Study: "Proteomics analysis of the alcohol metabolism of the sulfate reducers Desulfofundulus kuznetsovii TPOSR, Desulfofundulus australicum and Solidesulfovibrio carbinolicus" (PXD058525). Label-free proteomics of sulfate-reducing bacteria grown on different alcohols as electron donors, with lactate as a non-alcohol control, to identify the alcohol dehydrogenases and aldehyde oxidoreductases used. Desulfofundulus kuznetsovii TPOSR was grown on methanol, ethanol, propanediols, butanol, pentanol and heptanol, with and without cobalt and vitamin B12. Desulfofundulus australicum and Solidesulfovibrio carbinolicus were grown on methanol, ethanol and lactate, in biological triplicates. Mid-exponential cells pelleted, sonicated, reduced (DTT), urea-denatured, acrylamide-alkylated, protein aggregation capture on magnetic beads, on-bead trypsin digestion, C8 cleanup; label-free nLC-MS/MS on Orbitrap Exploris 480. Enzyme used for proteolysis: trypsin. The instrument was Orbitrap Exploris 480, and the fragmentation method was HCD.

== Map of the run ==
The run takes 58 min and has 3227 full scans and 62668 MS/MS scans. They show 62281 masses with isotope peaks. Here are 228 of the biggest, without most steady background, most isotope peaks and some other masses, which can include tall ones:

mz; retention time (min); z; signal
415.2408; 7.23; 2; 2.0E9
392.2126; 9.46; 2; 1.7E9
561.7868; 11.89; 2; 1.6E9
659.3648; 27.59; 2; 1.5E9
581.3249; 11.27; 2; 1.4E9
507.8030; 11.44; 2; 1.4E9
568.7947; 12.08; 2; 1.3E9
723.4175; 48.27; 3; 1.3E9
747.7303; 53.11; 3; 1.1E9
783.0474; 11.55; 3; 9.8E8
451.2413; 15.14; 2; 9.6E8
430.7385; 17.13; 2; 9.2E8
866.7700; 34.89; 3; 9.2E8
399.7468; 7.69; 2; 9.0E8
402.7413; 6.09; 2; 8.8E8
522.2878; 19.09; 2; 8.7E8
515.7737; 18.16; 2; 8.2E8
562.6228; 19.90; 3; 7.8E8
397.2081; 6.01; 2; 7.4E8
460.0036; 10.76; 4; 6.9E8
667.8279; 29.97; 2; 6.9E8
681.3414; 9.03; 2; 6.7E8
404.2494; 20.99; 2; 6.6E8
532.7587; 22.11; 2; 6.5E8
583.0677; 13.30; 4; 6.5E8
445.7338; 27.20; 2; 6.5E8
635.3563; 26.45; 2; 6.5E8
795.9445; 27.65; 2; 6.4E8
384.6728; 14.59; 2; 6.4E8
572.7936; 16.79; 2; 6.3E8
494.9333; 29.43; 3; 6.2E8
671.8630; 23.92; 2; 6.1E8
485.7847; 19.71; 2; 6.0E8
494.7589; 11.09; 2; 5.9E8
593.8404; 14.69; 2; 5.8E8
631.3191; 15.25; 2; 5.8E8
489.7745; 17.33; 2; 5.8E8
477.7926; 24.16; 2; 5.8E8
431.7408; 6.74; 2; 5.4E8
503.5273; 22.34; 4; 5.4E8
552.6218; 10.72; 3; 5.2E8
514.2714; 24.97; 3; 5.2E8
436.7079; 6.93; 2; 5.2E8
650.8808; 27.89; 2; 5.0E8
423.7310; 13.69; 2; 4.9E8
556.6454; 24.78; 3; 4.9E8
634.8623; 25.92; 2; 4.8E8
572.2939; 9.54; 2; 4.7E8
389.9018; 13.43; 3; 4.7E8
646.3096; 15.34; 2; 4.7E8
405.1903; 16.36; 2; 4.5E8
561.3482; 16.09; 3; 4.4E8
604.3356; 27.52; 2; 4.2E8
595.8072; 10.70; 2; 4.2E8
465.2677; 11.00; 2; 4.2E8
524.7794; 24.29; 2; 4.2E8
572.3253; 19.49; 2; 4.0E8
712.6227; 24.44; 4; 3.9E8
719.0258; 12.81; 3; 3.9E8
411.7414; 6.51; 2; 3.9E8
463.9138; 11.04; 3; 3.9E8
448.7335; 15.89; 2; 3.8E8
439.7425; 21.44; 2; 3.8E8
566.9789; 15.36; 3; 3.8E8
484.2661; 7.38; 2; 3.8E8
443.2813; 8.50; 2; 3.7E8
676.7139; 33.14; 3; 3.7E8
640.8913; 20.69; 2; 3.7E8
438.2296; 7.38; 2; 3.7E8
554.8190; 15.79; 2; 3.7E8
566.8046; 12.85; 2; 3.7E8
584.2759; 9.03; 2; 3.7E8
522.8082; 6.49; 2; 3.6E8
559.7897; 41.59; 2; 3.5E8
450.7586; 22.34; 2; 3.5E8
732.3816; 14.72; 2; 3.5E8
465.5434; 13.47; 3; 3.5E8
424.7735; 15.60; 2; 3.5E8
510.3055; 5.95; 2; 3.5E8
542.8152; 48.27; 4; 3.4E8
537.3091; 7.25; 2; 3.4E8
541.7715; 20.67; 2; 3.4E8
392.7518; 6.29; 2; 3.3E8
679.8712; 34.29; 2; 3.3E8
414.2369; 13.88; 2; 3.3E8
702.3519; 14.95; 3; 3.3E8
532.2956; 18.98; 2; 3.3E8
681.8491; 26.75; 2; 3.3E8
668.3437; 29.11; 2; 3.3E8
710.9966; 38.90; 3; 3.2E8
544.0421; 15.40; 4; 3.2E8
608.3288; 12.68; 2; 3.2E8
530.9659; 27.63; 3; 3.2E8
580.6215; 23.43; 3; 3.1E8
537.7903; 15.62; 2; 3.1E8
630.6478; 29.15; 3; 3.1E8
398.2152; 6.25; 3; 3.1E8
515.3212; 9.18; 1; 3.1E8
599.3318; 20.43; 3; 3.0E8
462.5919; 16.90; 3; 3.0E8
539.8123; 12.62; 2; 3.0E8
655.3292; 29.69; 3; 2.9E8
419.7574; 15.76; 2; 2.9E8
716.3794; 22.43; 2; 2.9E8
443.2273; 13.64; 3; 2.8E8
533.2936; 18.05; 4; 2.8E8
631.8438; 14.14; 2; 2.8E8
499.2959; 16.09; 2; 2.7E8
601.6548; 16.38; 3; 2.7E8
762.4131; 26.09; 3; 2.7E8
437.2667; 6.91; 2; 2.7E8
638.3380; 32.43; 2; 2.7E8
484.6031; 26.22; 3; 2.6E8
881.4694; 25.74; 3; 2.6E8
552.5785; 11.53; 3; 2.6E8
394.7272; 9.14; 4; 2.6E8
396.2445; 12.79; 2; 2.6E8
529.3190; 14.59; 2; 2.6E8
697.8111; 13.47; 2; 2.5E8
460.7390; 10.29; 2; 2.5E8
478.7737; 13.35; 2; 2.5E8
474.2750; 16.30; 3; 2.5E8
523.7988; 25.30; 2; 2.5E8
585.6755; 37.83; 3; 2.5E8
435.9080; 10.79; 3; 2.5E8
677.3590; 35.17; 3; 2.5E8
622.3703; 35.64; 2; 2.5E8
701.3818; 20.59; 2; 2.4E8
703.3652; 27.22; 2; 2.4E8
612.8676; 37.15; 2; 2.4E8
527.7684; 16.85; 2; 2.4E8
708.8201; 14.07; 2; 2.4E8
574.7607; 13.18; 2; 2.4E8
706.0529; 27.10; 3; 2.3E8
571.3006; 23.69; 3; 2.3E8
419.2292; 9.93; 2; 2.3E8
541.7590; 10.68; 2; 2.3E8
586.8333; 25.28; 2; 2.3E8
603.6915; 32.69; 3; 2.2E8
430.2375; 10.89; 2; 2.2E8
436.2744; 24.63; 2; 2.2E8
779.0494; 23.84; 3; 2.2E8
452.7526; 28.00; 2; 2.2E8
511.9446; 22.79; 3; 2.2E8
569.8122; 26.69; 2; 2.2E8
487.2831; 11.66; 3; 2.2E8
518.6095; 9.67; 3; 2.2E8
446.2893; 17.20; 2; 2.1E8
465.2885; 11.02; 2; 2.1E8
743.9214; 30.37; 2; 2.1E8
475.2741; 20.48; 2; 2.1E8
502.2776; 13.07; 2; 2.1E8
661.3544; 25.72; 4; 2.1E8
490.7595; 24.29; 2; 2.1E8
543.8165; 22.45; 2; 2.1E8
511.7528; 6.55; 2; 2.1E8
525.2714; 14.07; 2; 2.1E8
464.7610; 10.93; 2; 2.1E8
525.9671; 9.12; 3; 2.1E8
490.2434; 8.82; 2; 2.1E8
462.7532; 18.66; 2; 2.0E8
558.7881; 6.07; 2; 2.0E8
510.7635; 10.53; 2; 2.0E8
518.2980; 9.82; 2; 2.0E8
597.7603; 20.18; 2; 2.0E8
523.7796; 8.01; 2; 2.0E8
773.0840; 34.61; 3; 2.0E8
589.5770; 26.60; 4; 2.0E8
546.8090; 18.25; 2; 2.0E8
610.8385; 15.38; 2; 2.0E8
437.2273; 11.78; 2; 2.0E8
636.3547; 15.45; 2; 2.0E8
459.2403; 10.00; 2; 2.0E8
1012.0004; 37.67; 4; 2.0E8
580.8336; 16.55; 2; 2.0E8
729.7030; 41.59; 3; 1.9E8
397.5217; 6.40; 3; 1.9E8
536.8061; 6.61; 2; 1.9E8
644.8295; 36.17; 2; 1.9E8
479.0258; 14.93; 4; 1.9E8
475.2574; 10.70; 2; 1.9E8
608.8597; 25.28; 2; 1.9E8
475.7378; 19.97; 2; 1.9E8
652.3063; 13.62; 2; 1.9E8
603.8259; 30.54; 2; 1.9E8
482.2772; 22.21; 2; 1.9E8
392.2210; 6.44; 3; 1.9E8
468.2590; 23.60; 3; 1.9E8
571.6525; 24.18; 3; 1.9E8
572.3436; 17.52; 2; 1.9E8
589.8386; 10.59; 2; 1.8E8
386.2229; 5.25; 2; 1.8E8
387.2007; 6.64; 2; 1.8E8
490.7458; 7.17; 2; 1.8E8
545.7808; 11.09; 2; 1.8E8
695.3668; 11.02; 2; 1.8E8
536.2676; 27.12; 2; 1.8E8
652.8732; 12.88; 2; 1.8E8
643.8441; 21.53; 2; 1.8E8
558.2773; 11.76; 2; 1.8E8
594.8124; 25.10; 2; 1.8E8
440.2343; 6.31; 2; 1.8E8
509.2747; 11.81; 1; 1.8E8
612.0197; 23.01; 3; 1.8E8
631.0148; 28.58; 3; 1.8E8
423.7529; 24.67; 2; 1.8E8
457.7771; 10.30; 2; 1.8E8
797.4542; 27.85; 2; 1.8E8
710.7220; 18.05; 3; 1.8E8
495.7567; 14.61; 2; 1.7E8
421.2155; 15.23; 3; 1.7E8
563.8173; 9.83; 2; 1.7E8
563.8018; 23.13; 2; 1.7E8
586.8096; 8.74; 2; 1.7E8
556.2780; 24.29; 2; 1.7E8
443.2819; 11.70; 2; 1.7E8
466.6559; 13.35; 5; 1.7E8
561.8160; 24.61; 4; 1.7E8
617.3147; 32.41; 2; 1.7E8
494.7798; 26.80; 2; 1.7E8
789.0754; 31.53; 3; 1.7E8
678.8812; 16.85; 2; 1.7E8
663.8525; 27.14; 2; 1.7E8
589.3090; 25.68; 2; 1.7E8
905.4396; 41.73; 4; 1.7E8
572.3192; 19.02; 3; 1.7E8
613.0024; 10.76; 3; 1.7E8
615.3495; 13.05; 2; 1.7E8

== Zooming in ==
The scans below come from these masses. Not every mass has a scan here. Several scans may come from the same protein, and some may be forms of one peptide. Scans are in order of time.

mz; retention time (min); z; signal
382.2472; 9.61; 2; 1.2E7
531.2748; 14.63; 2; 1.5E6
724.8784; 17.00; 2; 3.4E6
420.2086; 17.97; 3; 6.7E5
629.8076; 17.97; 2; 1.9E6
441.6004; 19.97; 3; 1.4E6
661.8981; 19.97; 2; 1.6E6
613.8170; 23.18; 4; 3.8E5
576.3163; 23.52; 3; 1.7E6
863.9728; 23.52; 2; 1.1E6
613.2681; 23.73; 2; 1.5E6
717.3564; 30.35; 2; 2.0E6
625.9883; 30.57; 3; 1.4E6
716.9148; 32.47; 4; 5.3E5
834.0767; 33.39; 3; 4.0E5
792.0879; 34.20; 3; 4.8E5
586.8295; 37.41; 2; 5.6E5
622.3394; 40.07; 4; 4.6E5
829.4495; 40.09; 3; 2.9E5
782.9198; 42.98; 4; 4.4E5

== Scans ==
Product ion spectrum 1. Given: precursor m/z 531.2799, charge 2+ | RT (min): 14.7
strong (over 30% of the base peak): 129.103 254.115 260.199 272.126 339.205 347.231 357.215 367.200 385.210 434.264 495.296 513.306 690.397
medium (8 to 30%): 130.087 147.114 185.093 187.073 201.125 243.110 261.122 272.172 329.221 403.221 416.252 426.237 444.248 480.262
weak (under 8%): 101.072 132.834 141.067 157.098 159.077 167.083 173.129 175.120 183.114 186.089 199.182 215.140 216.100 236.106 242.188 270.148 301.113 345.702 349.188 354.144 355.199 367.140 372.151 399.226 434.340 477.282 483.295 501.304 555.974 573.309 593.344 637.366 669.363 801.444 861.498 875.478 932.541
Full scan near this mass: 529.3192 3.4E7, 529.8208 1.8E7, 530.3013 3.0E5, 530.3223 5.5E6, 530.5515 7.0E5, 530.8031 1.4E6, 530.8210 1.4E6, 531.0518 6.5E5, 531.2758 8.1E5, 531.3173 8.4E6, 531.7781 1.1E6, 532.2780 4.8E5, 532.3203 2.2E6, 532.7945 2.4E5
Candidate: ADGQPLAYAR
Probability correct: 90%
Source protein: Cobyric acid synthase (cobQ, A0A4P6HPK2, Solidesulfovibrio carbinolicus)
Annotated peaks: 101.072 -> imm Q, 159.077 -> a2, 175.120 -> y1, 187.073 -> b2, 216.100 -> a3, 345.702 -> y6++, 354.144 -> b4-H2O, 372.151 -> b4, 480.262 -> y4, 593.344 -> y5, 690.397 -> y6, 875.478 -> y8

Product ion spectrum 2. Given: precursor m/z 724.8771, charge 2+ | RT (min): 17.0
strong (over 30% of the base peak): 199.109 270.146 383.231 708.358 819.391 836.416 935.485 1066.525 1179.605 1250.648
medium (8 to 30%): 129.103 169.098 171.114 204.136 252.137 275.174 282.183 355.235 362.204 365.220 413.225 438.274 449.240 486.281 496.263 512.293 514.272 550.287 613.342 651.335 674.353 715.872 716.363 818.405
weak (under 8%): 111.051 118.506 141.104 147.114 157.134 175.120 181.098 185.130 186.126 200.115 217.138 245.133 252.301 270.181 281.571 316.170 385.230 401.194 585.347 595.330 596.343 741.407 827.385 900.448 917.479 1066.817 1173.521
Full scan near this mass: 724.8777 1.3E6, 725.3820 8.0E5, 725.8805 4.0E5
Candidate: TPALMVQGTTSSAGK
Probability correct: 99%
Source protein: Cobyric acid synthase (cobQ, A0A4P6HPK2, Solidesulfovibrio carbinolicus)
Annotated peaks: 129.103 -> y1-H2O, 141.104 -> PA-CO internal, 147.114 -> y1, 157.134 -> AL-CO internal, 169.098 -> PA internal, 171.114 -> a2, 181.098 -> b2-H2O, 185.130 -> AL internal, 186.126 -> y2-H2O, 199.109 -> b2, 200.115 -> b2 13C, 204.136 -> y2, 217.138 -> LM-CO internal, 245.133 -> LM internal, 252.137 -> b3-H2O, 270.146 -> b3, 275.174 -> y3, 282.183 -> PAL internal, 316.170 -> ALM internal, 355.235 -> a4, 362.204 -> y4, 365.220 -> b4-H2O, 383.231 -> b4, 413.225 -> PALM internal, 449.240 -> y5, 486.281 -> a5, 496.263 -> b5-H2O, 512.293 -> PALMV internal, 514.272 -> b5, 550.287 -> y6, 585.347 -> a6, 595.330 -> b6-H2O, 613.342 -> b6, 651.335 -> y7, 674.353 -> y14++, 708.358 -> y8, 715.872 -> parent-H2O++, 716.363 -> parent-NH3++, 741.407 -> b7, 818.405 -> y9-H2O, 819.391 -> y9-NH3, 836.416 -> y9, 917.479 -> y10-H2O, 935.485 -> y10, 1066.525 -> y11, 1179.605 -> y12, 1250.648 -> y13

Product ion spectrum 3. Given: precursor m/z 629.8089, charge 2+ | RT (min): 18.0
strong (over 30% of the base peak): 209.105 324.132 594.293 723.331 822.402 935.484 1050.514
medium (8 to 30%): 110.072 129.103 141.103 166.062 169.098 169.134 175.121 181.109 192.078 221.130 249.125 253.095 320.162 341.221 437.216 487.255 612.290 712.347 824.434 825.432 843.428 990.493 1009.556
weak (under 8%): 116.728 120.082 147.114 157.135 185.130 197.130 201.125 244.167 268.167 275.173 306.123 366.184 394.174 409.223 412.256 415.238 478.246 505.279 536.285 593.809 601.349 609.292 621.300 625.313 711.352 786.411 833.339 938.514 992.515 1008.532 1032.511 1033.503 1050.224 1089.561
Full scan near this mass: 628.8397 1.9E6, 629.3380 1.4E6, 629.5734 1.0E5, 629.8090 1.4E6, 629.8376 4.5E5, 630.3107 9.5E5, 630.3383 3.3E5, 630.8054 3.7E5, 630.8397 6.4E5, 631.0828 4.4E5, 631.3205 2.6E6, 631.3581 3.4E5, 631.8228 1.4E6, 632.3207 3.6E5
Candidate: AHDIVNMTMAR
Probability correct: 99%
Source protein: Cobyric acid synthase (cobQ, A0A4P6HPK2, Solidesulfovibrio carbinolicus)
Annotated peaks: 110.072 -> imm H, 175.121 -> y1, 181.109 -> a2, 209.105 -> b2, 253.095 -> HD internal, 306.123 -> b3-H2O, 324.132 -> b3, 409.223 -> a4, 437.216 -> b4, 478.246 -> y4, 536.285 -> b5, 594.293 -> y10++, 609.292 -> y5, 621.300 -> parent-NH3++, 723.331 -> y6, 822.402 -> y7, 935.484 -> y8, 1032.511 -> y9-H2O, 1050.514 -> y9
Apparently also in the isolation window: APVFGSDATAPPK, charge 2, m/z 629.33; its peaks: 147.114 -> y1, 169.098 -> b2, 244.167 -> y2, 268.167 -> b3, 341.221 -> y3, 412.256 -> y4, 415.238 -> b4, 843.428 -> y9, 990.493 -> y10, 1089.561 -> y11

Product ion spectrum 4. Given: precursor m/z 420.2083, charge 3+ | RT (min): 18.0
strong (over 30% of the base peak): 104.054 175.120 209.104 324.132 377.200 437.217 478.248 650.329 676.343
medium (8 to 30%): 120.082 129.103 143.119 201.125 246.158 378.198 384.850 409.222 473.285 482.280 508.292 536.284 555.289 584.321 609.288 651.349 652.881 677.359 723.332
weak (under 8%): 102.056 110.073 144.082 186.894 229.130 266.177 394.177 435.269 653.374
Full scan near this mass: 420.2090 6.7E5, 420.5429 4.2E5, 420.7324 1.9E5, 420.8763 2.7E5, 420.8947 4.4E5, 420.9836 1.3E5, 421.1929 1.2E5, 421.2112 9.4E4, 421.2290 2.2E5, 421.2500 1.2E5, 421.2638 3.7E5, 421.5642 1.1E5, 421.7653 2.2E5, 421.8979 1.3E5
Same neutral mass as scan 3, at another charge and at about the same time. Shared peaks include that scan's b2, b3, b4, b5, y1, y4, y5 and y6.
Candidate: AHDIVNMTMAR
Probability correct: 99%
Source protein: Cobyric acid synthase (cobQ, A0A4P6HPK2, Solidesulfovibrio carbinolicus)
Annotated peaks: 104.054 -> imm M, 110.073 -> imm H, 175.120 -> y1, 209.104 -> b2, 229.130 -> y2-NH3, 246.158 -> y2, 324.132 -> b3, 377.200 -> y3, 409.222 -> a4, 437.217 -> b4, 478.248 -> y4, 508.292 -> a5, 536.284 -> b5, 609.288 -> y5, 650.329 -> b6, 723.332 -> y6

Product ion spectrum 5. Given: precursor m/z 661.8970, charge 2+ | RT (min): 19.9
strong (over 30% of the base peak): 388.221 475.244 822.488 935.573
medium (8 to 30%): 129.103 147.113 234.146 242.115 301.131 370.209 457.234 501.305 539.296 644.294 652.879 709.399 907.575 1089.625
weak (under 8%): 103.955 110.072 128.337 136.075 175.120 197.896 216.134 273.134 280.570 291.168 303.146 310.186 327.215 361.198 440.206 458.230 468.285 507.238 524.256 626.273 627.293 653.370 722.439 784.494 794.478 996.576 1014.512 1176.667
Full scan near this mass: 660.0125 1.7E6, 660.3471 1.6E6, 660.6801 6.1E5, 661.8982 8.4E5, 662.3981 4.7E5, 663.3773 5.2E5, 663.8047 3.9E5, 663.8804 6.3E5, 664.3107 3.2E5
Candidate: LGRPDAVLLPGSK
Probability correct: 99%
Source protein: Cobyric acid synthase (cobQ, A0A4P6HPK2, Solidesulfovibrio carbinolicus)
Annotated peaks: 129.103 -> y1-H2O, 147.113 -> y1, 216.134 -> y2-H2O, 234.146 -> y2, 242.115 -> PGS internal, 291.168 -> y3, 310.186 -> b3-NH3, 327.215 -> b3, 370.209 -> y4-H2O, 388.221 -> y4, 468.285 -> b9++, 501.305 -> y5, 539.296 -> b5, 709.399 -> b7, 784.494 -> y8, 822.488 -> b8, 907.575 -> a9, 935.573 -> b9, 996.576 -> y10, 1176.667 -> b12

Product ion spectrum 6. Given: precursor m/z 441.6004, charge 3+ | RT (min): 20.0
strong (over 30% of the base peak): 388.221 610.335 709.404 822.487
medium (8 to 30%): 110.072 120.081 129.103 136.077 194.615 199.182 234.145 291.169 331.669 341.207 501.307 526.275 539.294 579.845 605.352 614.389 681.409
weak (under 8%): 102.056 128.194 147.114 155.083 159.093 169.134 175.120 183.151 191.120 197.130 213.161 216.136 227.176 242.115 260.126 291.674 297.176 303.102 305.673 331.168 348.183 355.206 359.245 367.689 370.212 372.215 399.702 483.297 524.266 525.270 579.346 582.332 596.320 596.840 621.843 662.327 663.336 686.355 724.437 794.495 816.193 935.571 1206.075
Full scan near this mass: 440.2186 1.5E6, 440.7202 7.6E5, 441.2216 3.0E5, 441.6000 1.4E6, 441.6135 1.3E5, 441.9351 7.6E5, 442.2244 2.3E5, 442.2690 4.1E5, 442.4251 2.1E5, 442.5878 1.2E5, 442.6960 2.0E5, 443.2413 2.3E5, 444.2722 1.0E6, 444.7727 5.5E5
Same neutral mass as scan 5, at another charge and at about the same time. The peaks in common include scan 5's b7, b8, b9, y1, y2, y3, y4 and y5.
Candidate: LGRPDAVLLPGSK
Probability correct: 99%
Source protein: Cobyric acid synthase (cobQ, A0A4P6HPK2, Solidesulfovibrio carbinolicus)
Annotated peaks: 129.103 -> y1-H2O, 147.114 -> y1, 155.083 -> PG internal, 194.615 -> y4++, 199.182 -> LL-CO internal, 213.161 -> VL internal, 216.136 -> y2-H2O, 227.176 -> LL internal, 234.145 -> y2, 242.115 -> PGS internal, 291.169 -> y3, 305.673 -> b6++, 355.206 -> b7++, 370.212 -> y4-H2O, 388.221 -> y4, 483.297 -> y5-H2O, 501.307 -> y5, 539.294 -> b5, 579.845 -> b12-H2O++, 596.840 -> y12-NH3++, 605.352 -> y12++, 610.335 -> b6, 614.389 -> y6, 681.409 -> a7, 709.404 -> b7, 794.495 -> a8, 822.487 -> b8, 935.571 -> b9

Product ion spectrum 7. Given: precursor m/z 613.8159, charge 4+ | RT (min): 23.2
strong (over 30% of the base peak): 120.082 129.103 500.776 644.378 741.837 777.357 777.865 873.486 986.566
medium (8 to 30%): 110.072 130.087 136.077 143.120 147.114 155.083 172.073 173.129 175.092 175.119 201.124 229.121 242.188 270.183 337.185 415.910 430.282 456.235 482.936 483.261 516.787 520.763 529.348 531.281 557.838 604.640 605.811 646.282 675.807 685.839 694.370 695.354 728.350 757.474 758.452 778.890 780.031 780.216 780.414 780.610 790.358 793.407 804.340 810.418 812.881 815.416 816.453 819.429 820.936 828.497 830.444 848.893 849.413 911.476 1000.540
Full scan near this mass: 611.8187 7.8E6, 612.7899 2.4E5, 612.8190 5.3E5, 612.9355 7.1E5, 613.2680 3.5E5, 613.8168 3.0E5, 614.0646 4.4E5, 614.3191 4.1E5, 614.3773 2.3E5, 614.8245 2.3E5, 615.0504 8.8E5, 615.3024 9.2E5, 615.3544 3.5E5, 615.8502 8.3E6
Candidate: GYEIHHGVTETSGNAAALDVIAAR
Probability correct: 90%
Source protein: Cobyric acid synthase (cobQ, A0A4P6HPK2, Solidesulfovibrio carbinolicus)
Annotated peaks: 110.072 -> imm H, 136.077 -> imm Y, 175.119 -> y1, 430.282 -> y4, 529.348 -> y5, 644.378 -> y6, 675.807 -> b13-H2O++, 741.837 -> b14++, 757.474 -> y7, 777.357 -> b15++, 777.865 -> b15++ 13C, 780.414 -> y16++, 812.881 -> b16++, 820.936 -> y17-H2O++, 828.497 -> y8

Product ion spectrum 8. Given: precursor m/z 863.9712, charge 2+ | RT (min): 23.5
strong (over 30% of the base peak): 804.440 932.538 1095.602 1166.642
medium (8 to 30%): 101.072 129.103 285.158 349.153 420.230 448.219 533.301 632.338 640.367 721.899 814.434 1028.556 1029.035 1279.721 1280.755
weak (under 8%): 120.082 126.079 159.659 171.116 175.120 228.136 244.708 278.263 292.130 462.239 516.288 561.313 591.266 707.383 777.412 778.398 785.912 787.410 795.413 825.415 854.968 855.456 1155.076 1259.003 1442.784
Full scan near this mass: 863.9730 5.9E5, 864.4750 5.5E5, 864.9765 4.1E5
Candidate: VGQYIAYKPTAFAAAR
Probability correct: 99%
Source protein: Cobyric acid synthase (cobQ, A0A4P6HPK2, Solidesulfovibrio carbinolicus)
Annotated peaks: 101.072 -> imm Q, 120.082 -> imm F, 129.103 -> a2, 175.120 -> y1, 285.158 -> b3, 292.130 -> QY internal, 349.153 -> GQY internal, 448.219 -> b4, 462.239 -> GQYI internal, 561.313 -> b5, 632.338 -> b6, 640.367 -> y12++, 707.383 -> y7, 721.899 -> y13++, 777.412 -> y14-NH3++, 785.912 -> y14++, 787.410 -> y8-NH3, 795.413 -> b7, 804.440 -> y8, 814.434 -> y15++, 854.968 -> parent-H2O++, 855.456 -> parent-NH3++, 932.538 -> y9, 1095.602 -> y10, 1166.642 -> y11, 1279.721 -> y12, 1442.784 -> y13

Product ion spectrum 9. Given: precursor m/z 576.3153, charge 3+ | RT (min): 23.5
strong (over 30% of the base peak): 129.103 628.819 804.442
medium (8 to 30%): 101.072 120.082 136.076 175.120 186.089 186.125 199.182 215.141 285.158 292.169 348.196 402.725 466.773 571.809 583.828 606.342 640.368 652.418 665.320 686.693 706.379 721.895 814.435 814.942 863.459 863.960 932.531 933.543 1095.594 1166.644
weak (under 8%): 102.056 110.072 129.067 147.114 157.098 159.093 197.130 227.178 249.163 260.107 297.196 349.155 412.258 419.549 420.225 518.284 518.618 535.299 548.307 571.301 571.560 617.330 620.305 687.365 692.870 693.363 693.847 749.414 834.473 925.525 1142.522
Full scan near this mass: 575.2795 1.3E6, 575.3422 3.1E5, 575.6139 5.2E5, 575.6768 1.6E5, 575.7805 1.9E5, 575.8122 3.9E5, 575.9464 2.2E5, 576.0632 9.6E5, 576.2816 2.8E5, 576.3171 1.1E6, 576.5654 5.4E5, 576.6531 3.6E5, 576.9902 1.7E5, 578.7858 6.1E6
Same neutral mass as scan 8, in a different charge state and at about the same time. Shared peaks include scan 8's y1, y8, y9, y10, y11, y12++, y13++ and y15++.
Candidate: VGQYIAYKPTAFAAAR
Probability correct: 99%
Source protein: Cobyric acid synthase (cobQ, A0A4P6HPK2, Solidesulfovibrio carbinolicus)
Annotated peaks: 101.072 -> imm Q, 120.082 -> imm F, 129.103 -> a2, 136.076 -> imm Y, 157.098 -> b2, 175.120 -> y1, 186.089 -> GQ internal, 285.158 -> b3, 292.169 -> YK internal, 348.196 -> YIA internal, 349.155 -> GQY internal, 402.725 -> y8++, 466.773 -> y9++, 518.284 -> y5-NH3, 535.299 -> y5, 548.307 -> y10++, 583.828 -> y11++, 606.342 -> y6, 640.368 -> y12++, 721.895 -> y13++, 804.442 -> y8, 814.435 -> y15++, 814.942 -> y15++ 13C, 932.531 -> y9, 1095.594 -> y10, 1166.644 -> y11

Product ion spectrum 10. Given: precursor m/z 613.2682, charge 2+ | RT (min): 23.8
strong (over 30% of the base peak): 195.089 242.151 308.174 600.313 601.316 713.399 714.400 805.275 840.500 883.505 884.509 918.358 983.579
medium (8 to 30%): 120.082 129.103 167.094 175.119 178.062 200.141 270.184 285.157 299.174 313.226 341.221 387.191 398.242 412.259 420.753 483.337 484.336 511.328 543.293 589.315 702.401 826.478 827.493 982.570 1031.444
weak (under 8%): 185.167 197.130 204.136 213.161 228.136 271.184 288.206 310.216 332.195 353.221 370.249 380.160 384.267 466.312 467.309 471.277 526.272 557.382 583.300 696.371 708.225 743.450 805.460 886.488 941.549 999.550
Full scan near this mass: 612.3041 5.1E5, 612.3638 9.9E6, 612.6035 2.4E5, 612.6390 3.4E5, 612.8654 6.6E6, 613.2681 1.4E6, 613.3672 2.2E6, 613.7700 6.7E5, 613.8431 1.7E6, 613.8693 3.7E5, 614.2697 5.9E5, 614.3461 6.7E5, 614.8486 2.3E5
Candidate: no reliable match
Seems to contain ions of: GAIVGIIGPNGAGK, charge 2, m/z 612.36; its peaks: 204.136 -> y2, 242.151 -> b3, 332.195 -> y4, 341.221 -> b4, 398.242 -> b5, 600.313 -> y7, 713.399 -> y8, 826.478 -> y9, 883.505 -> y10, 982.570 -> y11

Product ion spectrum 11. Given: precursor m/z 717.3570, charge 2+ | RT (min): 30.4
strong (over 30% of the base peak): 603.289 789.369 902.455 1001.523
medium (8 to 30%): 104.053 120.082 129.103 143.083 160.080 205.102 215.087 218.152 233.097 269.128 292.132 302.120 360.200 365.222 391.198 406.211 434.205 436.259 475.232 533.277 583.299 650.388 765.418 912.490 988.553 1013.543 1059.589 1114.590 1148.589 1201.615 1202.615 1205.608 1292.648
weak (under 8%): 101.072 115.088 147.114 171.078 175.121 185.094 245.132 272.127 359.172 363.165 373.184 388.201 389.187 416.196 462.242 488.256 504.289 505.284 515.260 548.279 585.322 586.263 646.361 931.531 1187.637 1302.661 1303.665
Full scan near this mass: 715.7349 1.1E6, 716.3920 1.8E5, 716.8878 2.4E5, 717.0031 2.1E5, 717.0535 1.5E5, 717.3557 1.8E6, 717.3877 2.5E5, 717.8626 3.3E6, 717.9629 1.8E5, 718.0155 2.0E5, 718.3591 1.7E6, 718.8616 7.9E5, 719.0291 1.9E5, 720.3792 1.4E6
Candidate: MTSTTFDTLAFAK
Probability correct: 99%
Source protein: DUF1640 domain-containing protein (C3Y92_15410, A0A4V0YR47, Solidesulfovibrio carbinolicus)
Annotated peaks: 104.053 -> imm M, 120.082 -> imm F, 129.103 -> y1-H2O, 147.114 -> y1, 205.102 -> a2, 215.087 -> b2-H2O, 218.152 -> y2, 233.097 -> b2, 292.132 -> a3, 302.120 -> b3-H2O, 365.222 -> y3, 436.259 -> y4, 650.388 -> y6, 765.418 -> y7, 912.490 -> y8, 1013.543 -> y9, 1114.590 -> y10, 1201.615 -> y11, 1202.615 -> y11 13C, 1302.661 -> y12, 1303.665 -> y12 13C

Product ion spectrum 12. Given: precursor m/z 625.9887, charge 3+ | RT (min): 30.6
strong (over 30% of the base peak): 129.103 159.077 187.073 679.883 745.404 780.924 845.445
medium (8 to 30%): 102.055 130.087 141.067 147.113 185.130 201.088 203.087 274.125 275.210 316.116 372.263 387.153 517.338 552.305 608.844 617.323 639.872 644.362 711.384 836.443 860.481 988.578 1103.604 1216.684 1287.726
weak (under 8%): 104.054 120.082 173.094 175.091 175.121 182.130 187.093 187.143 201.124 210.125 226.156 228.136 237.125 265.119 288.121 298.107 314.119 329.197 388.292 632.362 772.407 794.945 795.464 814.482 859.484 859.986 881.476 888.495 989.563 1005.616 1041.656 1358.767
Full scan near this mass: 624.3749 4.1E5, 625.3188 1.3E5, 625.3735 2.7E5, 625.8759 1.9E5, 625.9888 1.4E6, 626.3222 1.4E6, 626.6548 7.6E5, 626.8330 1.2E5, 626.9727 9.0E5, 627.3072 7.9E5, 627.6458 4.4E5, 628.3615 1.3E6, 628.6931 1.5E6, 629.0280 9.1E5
Candidate: DAEAMAAIDKDLDELKK
Probability correct: 99%
Source protein: Uncharacterized protein (C3Y92_09600, A0A4P6HJS2, Solidesulfovibrio carbinolicus)
Annotated peaks: 102.055 -> imm E, 104.054 -> imm M, 129.103 -> y1-H2O, 130.087 -> y1-NH3, 147.113 -> y1, 159.077 -> a2, 173.094 -> AE-CO internal, 175.091 -> AM-CO internal, 185.130 -> AI internal, 187.073 -> b2, 201.088 -> AE internal, 203.087 -> AM internal, 274.125 -> AMA internal, 275.210 -> y2, 288.121 -> a3, 298.107 -> b3-H2O, 316.116 -> b3, 387.153 -> b4, 388.292 -> y3, 517.338 -> y4, 552.305 -> y9++, 608.844 -> y10++, 632.362 -> y5, 644.362 -> y11++, 679.883 -> y12++, 745.404 -> y13++, 772.407 -> y14-NH3++, 780.924 -> y14++, 836.443 -> y15-H2O++, 845.445 -> y15++, 860.481 -> y7, 988.578 -> y8, 1103.604 -> y9, 1216.684 -> y10, 1287.726 -> y11, 1358.767 -> y12

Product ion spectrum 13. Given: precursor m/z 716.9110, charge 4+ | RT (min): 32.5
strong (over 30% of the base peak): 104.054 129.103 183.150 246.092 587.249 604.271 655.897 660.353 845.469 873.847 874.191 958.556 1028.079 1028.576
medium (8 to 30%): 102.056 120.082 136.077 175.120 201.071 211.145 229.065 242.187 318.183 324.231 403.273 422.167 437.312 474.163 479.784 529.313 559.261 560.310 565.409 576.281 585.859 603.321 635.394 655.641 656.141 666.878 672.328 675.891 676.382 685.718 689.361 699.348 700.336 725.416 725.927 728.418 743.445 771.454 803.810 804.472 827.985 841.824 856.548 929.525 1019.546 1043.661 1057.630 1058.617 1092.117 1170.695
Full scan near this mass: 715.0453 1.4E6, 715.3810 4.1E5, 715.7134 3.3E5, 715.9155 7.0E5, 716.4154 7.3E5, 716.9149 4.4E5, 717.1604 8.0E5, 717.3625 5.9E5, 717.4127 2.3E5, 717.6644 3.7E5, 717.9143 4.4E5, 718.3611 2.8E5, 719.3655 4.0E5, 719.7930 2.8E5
Candidate: MNPILLKPTSDLGSQVIVLGKPVGTMR
Probability correct: 99%
Source protein: Cobyric acid synthase (cobQ, A0A4P6HPK2, Solidesulfovibrio carbinolicus)
Annotated peaks: 104.054 -> imm M, 175.120 -> y1, 229.065 -> b2-NH3, 246.092 -> b2, 324.231 -> PIL internal, 437.312 -> PILL internal, 479.784 -> y9++, 529.313 -> y10++, 565.409 -> PILLK internal, 585.859 -> y11++, 635.394 -> y12++, 655.641 -> y25++++, 655.897 -> y25++++ 13C, 660.353 -> y6, 685.718 -> y20+++, 728.418 -> y21+++, 771.454 -> y15++, 803.810 -> y23+++, 827.985 -> y16++, 845.469 -> y8, 873.847 -> y25+++, 958.556 -> y9, 1019.546 -> y20-NH3++, 1028.079 -> y20++, 1028.576 -> y20++ 13C, 1057.630 -> y10, 1092.117 -> y21++, 1170.695 -> y11

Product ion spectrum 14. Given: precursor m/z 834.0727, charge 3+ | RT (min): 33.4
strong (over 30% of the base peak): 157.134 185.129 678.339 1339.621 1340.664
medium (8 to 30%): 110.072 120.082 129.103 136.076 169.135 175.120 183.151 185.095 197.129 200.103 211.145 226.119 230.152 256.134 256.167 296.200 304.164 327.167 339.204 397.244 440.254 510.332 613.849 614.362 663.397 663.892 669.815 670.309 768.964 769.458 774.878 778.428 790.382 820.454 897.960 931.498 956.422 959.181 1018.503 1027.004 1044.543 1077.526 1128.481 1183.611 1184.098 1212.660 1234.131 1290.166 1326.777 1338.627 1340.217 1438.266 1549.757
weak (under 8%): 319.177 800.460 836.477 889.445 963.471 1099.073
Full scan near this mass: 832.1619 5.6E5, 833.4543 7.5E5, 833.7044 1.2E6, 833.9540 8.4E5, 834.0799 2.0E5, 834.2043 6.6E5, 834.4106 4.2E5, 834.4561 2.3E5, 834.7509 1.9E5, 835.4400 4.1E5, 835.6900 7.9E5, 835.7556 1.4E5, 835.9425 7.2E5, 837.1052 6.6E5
Candidate: AAGFTEEQAETLAHAQAELIDER
Probability correct: 90%
Source protein: DUF1640 domain-containing protein (C3Y92_15410, A0A4V0YR47, Solidesulfovibrio carbinolicus)
Annotated peaks: 110.072 -> imm H, 120.082 -> imm F, 175.120 -> y1, 200.103 -> b3, 304.164 -> y2, 889.445 -> y16-NH3++, 897.960 -> y16++, 1027.004 -> y18++, 1044.543 -> y9, 1077.526 -> y19++
Apparently also in the isolation window: LAATTPVVITPTRPAGHVPLPLGDYDPGYWR, charge 4, m/z 833.45; its peaks: 185.129 -> b2, 256.167 -> b3, 678.339 -> y5, 1128.481 -> y9, 1338.627 -> y11

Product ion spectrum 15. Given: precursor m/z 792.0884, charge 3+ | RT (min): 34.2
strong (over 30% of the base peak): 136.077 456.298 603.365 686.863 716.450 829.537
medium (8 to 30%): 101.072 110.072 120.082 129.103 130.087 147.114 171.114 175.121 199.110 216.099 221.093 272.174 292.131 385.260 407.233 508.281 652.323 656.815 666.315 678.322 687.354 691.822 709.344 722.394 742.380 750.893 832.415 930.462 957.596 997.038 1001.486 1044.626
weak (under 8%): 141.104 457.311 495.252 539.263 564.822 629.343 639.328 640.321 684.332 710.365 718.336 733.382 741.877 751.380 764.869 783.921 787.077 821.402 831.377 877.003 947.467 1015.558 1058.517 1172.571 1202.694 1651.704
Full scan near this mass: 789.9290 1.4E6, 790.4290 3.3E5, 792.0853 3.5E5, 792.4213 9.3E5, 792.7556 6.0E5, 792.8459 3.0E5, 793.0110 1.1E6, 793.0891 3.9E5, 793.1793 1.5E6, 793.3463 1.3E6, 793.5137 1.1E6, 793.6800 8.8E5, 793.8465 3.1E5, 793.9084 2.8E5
Candidate: YGAPASHFVAGNGTSQLLFALPR
Probability correct: 99%
Source protein: Cobyric acid synthase (cobQ, A0A4P6HPK2, Solidesulfovibrio carbinolicus)
Annotated peaks: 101.072 -> imm Q, 110.072 -> imm H, 120.082 -> imm F, 136.077 -> imm Y, 171.114 -> VA internal, 175.121 -> y1, 216.099 -> SQ internal, 221.093 -> b2, 272.174 -> y2, 292.131 -> b3, 385.260 -> y3, 456.298 -> y4, 564.822 -> y10-NH3++, 603.365 -> y5, 639.328 -> PASHFV internal, 656.815 -> b14-H2O++, 666.315 -> b7-H2O, 709.344 -> b15++, 716.450 -> y6, 821.402 -> b17-NH3++, 829.537 -> y7, 831.377 -> b8, 930.462 -> b9, 957.596 -> y8, 1001.486 -> b10, 1044.626 -> y9, 1058.517 -> b11, 1172.571 -> b12, 1202.694 -> y11

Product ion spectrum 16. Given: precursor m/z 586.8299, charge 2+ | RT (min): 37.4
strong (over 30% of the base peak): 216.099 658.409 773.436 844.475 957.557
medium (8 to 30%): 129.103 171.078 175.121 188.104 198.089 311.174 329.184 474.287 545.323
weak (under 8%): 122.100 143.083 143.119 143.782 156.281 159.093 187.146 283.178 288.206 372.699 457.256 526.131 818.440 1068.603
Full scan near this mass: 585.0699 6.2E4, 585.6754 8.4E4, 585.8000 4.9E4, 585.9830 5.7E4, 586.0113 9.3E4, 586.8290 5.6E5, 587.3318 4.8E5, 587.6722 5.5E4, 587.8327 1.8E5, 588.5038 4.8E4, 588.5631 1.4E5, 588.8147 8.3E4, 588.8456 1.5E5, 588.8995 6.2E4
Candidate: NTLADLAWLR
Probability correct: 99%
Source protein: Cobyric acid synthase (cobQ, A0A4P6HPK2, Solidesulfovibrio carbinolicus)
Annotated peaks: 159.093 -> imm W, 175.121 -> y1, 188.104 -> a2, 198.089 -> b2-H2O, 216.099 -> b2, 288.206 -> y2, 311.174 -> b3-H2O, 329.184 -> b3, 457.256 -> y3-NH3, 474.287 -> y3, 545.323 -> y4, 658.409 -> y5, 773.436 -> y6, 844.475 -> y7, 957.557 -> y8

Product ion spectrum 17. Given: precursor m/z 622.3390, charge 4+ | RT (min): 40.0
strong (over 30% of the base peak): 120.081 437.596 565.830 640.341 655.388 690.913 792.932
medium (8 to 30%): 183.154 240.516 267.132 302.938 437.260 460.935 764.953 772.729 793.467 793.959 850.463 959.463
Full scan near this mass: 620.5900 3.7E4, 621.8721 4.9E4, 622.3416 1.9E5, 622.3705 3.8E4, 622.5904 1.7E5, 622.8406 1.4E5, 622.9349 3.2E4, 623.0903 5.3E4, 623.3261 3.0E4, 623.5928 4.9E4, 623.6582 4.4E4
Candidate: RLPGSEFDGFAPQLDRIEAVLR
Probability correct: 90%
Source protein: Cobyric acid synthase (cobQ, A0A4P6HPK2, Solidesulfovibrio carbinolicus)
Annotated peaks: 120.081 -> imm F, 437.260 -> y11+++, 460.935 -> y12+++, 640.341 -> b6, 655.388 -> y11++, 690.913 -> y12++, 792.932 -> y14++, 850.463 -> y15++, 959.463 -> b9

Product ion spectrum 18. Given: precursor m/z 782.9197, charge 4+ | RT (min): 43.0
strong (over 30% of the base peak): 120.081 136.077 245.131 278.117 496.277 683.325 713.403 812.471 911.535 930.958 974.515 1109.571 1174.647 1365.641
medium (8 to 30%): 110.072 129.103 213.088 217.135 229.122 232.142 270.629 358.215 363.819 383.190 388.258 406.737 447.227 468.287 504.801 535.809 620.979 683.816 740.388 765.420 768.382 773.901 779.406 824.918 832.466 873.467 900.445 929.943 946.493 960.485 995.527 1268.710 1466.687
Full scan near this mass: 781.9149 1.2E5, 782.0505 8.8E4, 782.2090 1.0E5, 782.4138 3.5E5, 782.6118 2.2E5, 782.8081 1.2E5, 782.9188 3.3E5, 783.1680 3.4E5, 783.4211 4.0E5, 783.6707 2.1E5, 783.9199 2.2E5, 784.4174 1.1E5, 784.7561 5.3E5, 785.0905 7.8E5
Candidate: TGRDVLAVVPFLPDLGLPDEDSVTFKDGR
Probability correct: 90%
Source protein: Cobyric acid synthase (cobQ, A0A4P6HPK2, Solidesulfovibrio carbinolicus)
Annotated peaks: 120.081 -> imm F, 213.088 -> PD internal, 217.135 -> PF-CO internal, 229.122 -> DL internal, 232.142 -> y2, 245.131 -> PF internal, 358.215 -> PFL internal, 406.737 -> b8++, 496.277 -> b10-NH3++, 504.801 -> b10++, 620.979 -> y17+++, 683.325 -> y12++, 713.403 -> b7, 768.382 -> y14++, 812.471 -> b8, 824.918 -> y15++, 911.535 -> b9, 930.958 -> y17++, 1109.571 -> y20++, 1365.641 -> y12

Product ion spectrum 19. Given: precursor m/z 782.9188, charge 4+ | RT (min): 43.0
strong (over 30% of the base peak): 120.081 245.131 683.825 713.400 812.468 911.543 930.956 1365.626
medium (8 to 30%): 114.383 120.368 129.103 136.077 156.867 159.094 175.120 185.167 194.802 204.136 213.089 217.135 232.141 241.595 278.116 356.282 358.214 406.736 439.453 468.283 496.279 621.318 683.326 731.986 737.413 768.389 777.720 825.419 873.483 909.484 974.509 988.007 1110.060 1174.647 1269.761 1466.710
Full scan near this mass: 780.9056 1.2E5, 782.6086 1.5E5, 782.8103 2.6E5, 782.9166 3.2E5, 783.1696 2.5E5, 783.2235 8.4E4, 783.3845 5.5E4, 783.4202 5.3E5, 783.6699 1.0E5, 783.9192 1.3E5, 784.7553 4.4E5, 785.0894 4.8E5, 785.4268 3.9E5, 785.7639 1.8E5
Same precursor as scan 18 and at about the same time. The peaks in common include scan 18's b7, b8, b8++, b9, y2, y12, y12++ and y17++.
Candidate: TGRDVLAVVPFLPDLGLPDEDSVTFKDGR
Probability correct: 90%
Source protein: Cobyric acid synthase (cobQ, A0A4P6HPK2, Solidesulfovibrio carbinolicus)
Annotated peaks: 120.081 -> imm F, 159.094 -> y4+++, 175.120 -> y1, 213.089 -> PD internal, 217.135 -> PF-CO internal, 232.141 -> y2, 245.131 -> PF internal, 358.214 -> PFL internal, 406.736 -> b8++, 496.279 -> b10-NH3++, 683.326 -> y12++, 683.825 -> y12++ 13C, 713.400 -> b7, 812.468 -> b8, 909.484 -> y8, 911.543 -> b9, 930.956 -> y17++, 1365.626 -> y12

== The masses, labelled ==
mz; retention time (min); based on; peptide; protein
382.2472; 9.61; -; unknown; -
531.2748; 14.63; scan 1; ADGQPLAYAR; cobQ
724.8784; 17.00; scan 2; TPALMVQGTTSSAGK; cobQ
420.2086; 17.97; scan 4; AHDIVNMTMAR; cobQ
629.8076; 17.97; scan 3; AHDIVNMTMAR; cobQ
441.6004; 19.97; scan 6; LGRPDAVLLPGSK; cobQ
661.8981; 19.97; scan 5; LGRPDAVLLPGSK; cobQ
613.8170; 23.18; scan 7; GYEIHHGVTETSGNAAALDVIAAR; cobQ
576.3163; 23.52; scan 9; VGQYIAYKPTAFAAAR; cobQ
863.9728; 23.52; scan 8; VGQYIAYKPTAFAAAR; cobQ
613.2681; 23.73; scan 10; unknown; -
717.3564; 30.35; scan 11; MTSTTFDTLAFAK; DUF1640 domain-containing protein (A0A4V0YR47)
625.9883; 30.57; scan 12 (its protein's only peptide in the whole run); DAEAMAAIDKDLDELKK; Uncharacterized protein (A0A4P6HJS2) (rests on one peptide)
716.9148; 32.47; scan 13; MNPILLKPTSDLGSQVIVLGKPVGTMR; cobQ
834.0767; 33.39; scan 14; AAGFTEEQAETLAHAQAELIDER; DUF1640 domain-containing protein (A0A4V0YR47)
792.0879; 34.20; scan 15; YGAPASHFVAGNGTSQLLFALPR; cobQ
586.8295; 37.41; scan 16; NTLADLAWLR; cobQ
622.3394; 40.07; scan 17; RLPGSEFDGFAPQLDRIEAVLR; cobQ
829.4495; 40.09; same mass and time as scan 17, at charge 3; RLPGSEFDGFAPQLDRIEAVLR; cobQ
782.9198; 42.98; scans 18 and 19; TGRDVLAVVPFLPDLGLPDEDSVTFKDGR; cobQ

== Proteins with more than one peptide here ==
- Scans 1, 2, 3, 4, 5, 6, 7, 8, 9, 13, 15, 16, 17, 18 and 19: 11 peptides of Cobyric acid synthase (cobQ, A0A4P6HPK2, Solidesulfovibrio carbinolicus). These scans cover residues 72-94, 124-145, 370-384, 442-484, 512-522, 584-612, 661-683 and 763-796 of its 866 residues.
- Scans 11 and 14: 2 peptides of DUF1640 domain-containing protein (C3Y92_15410, A0A4V0YR47, Solidesulfovibrio carbinolicus). These scans cover residues 1-13 and 17-39 of its 75 residues.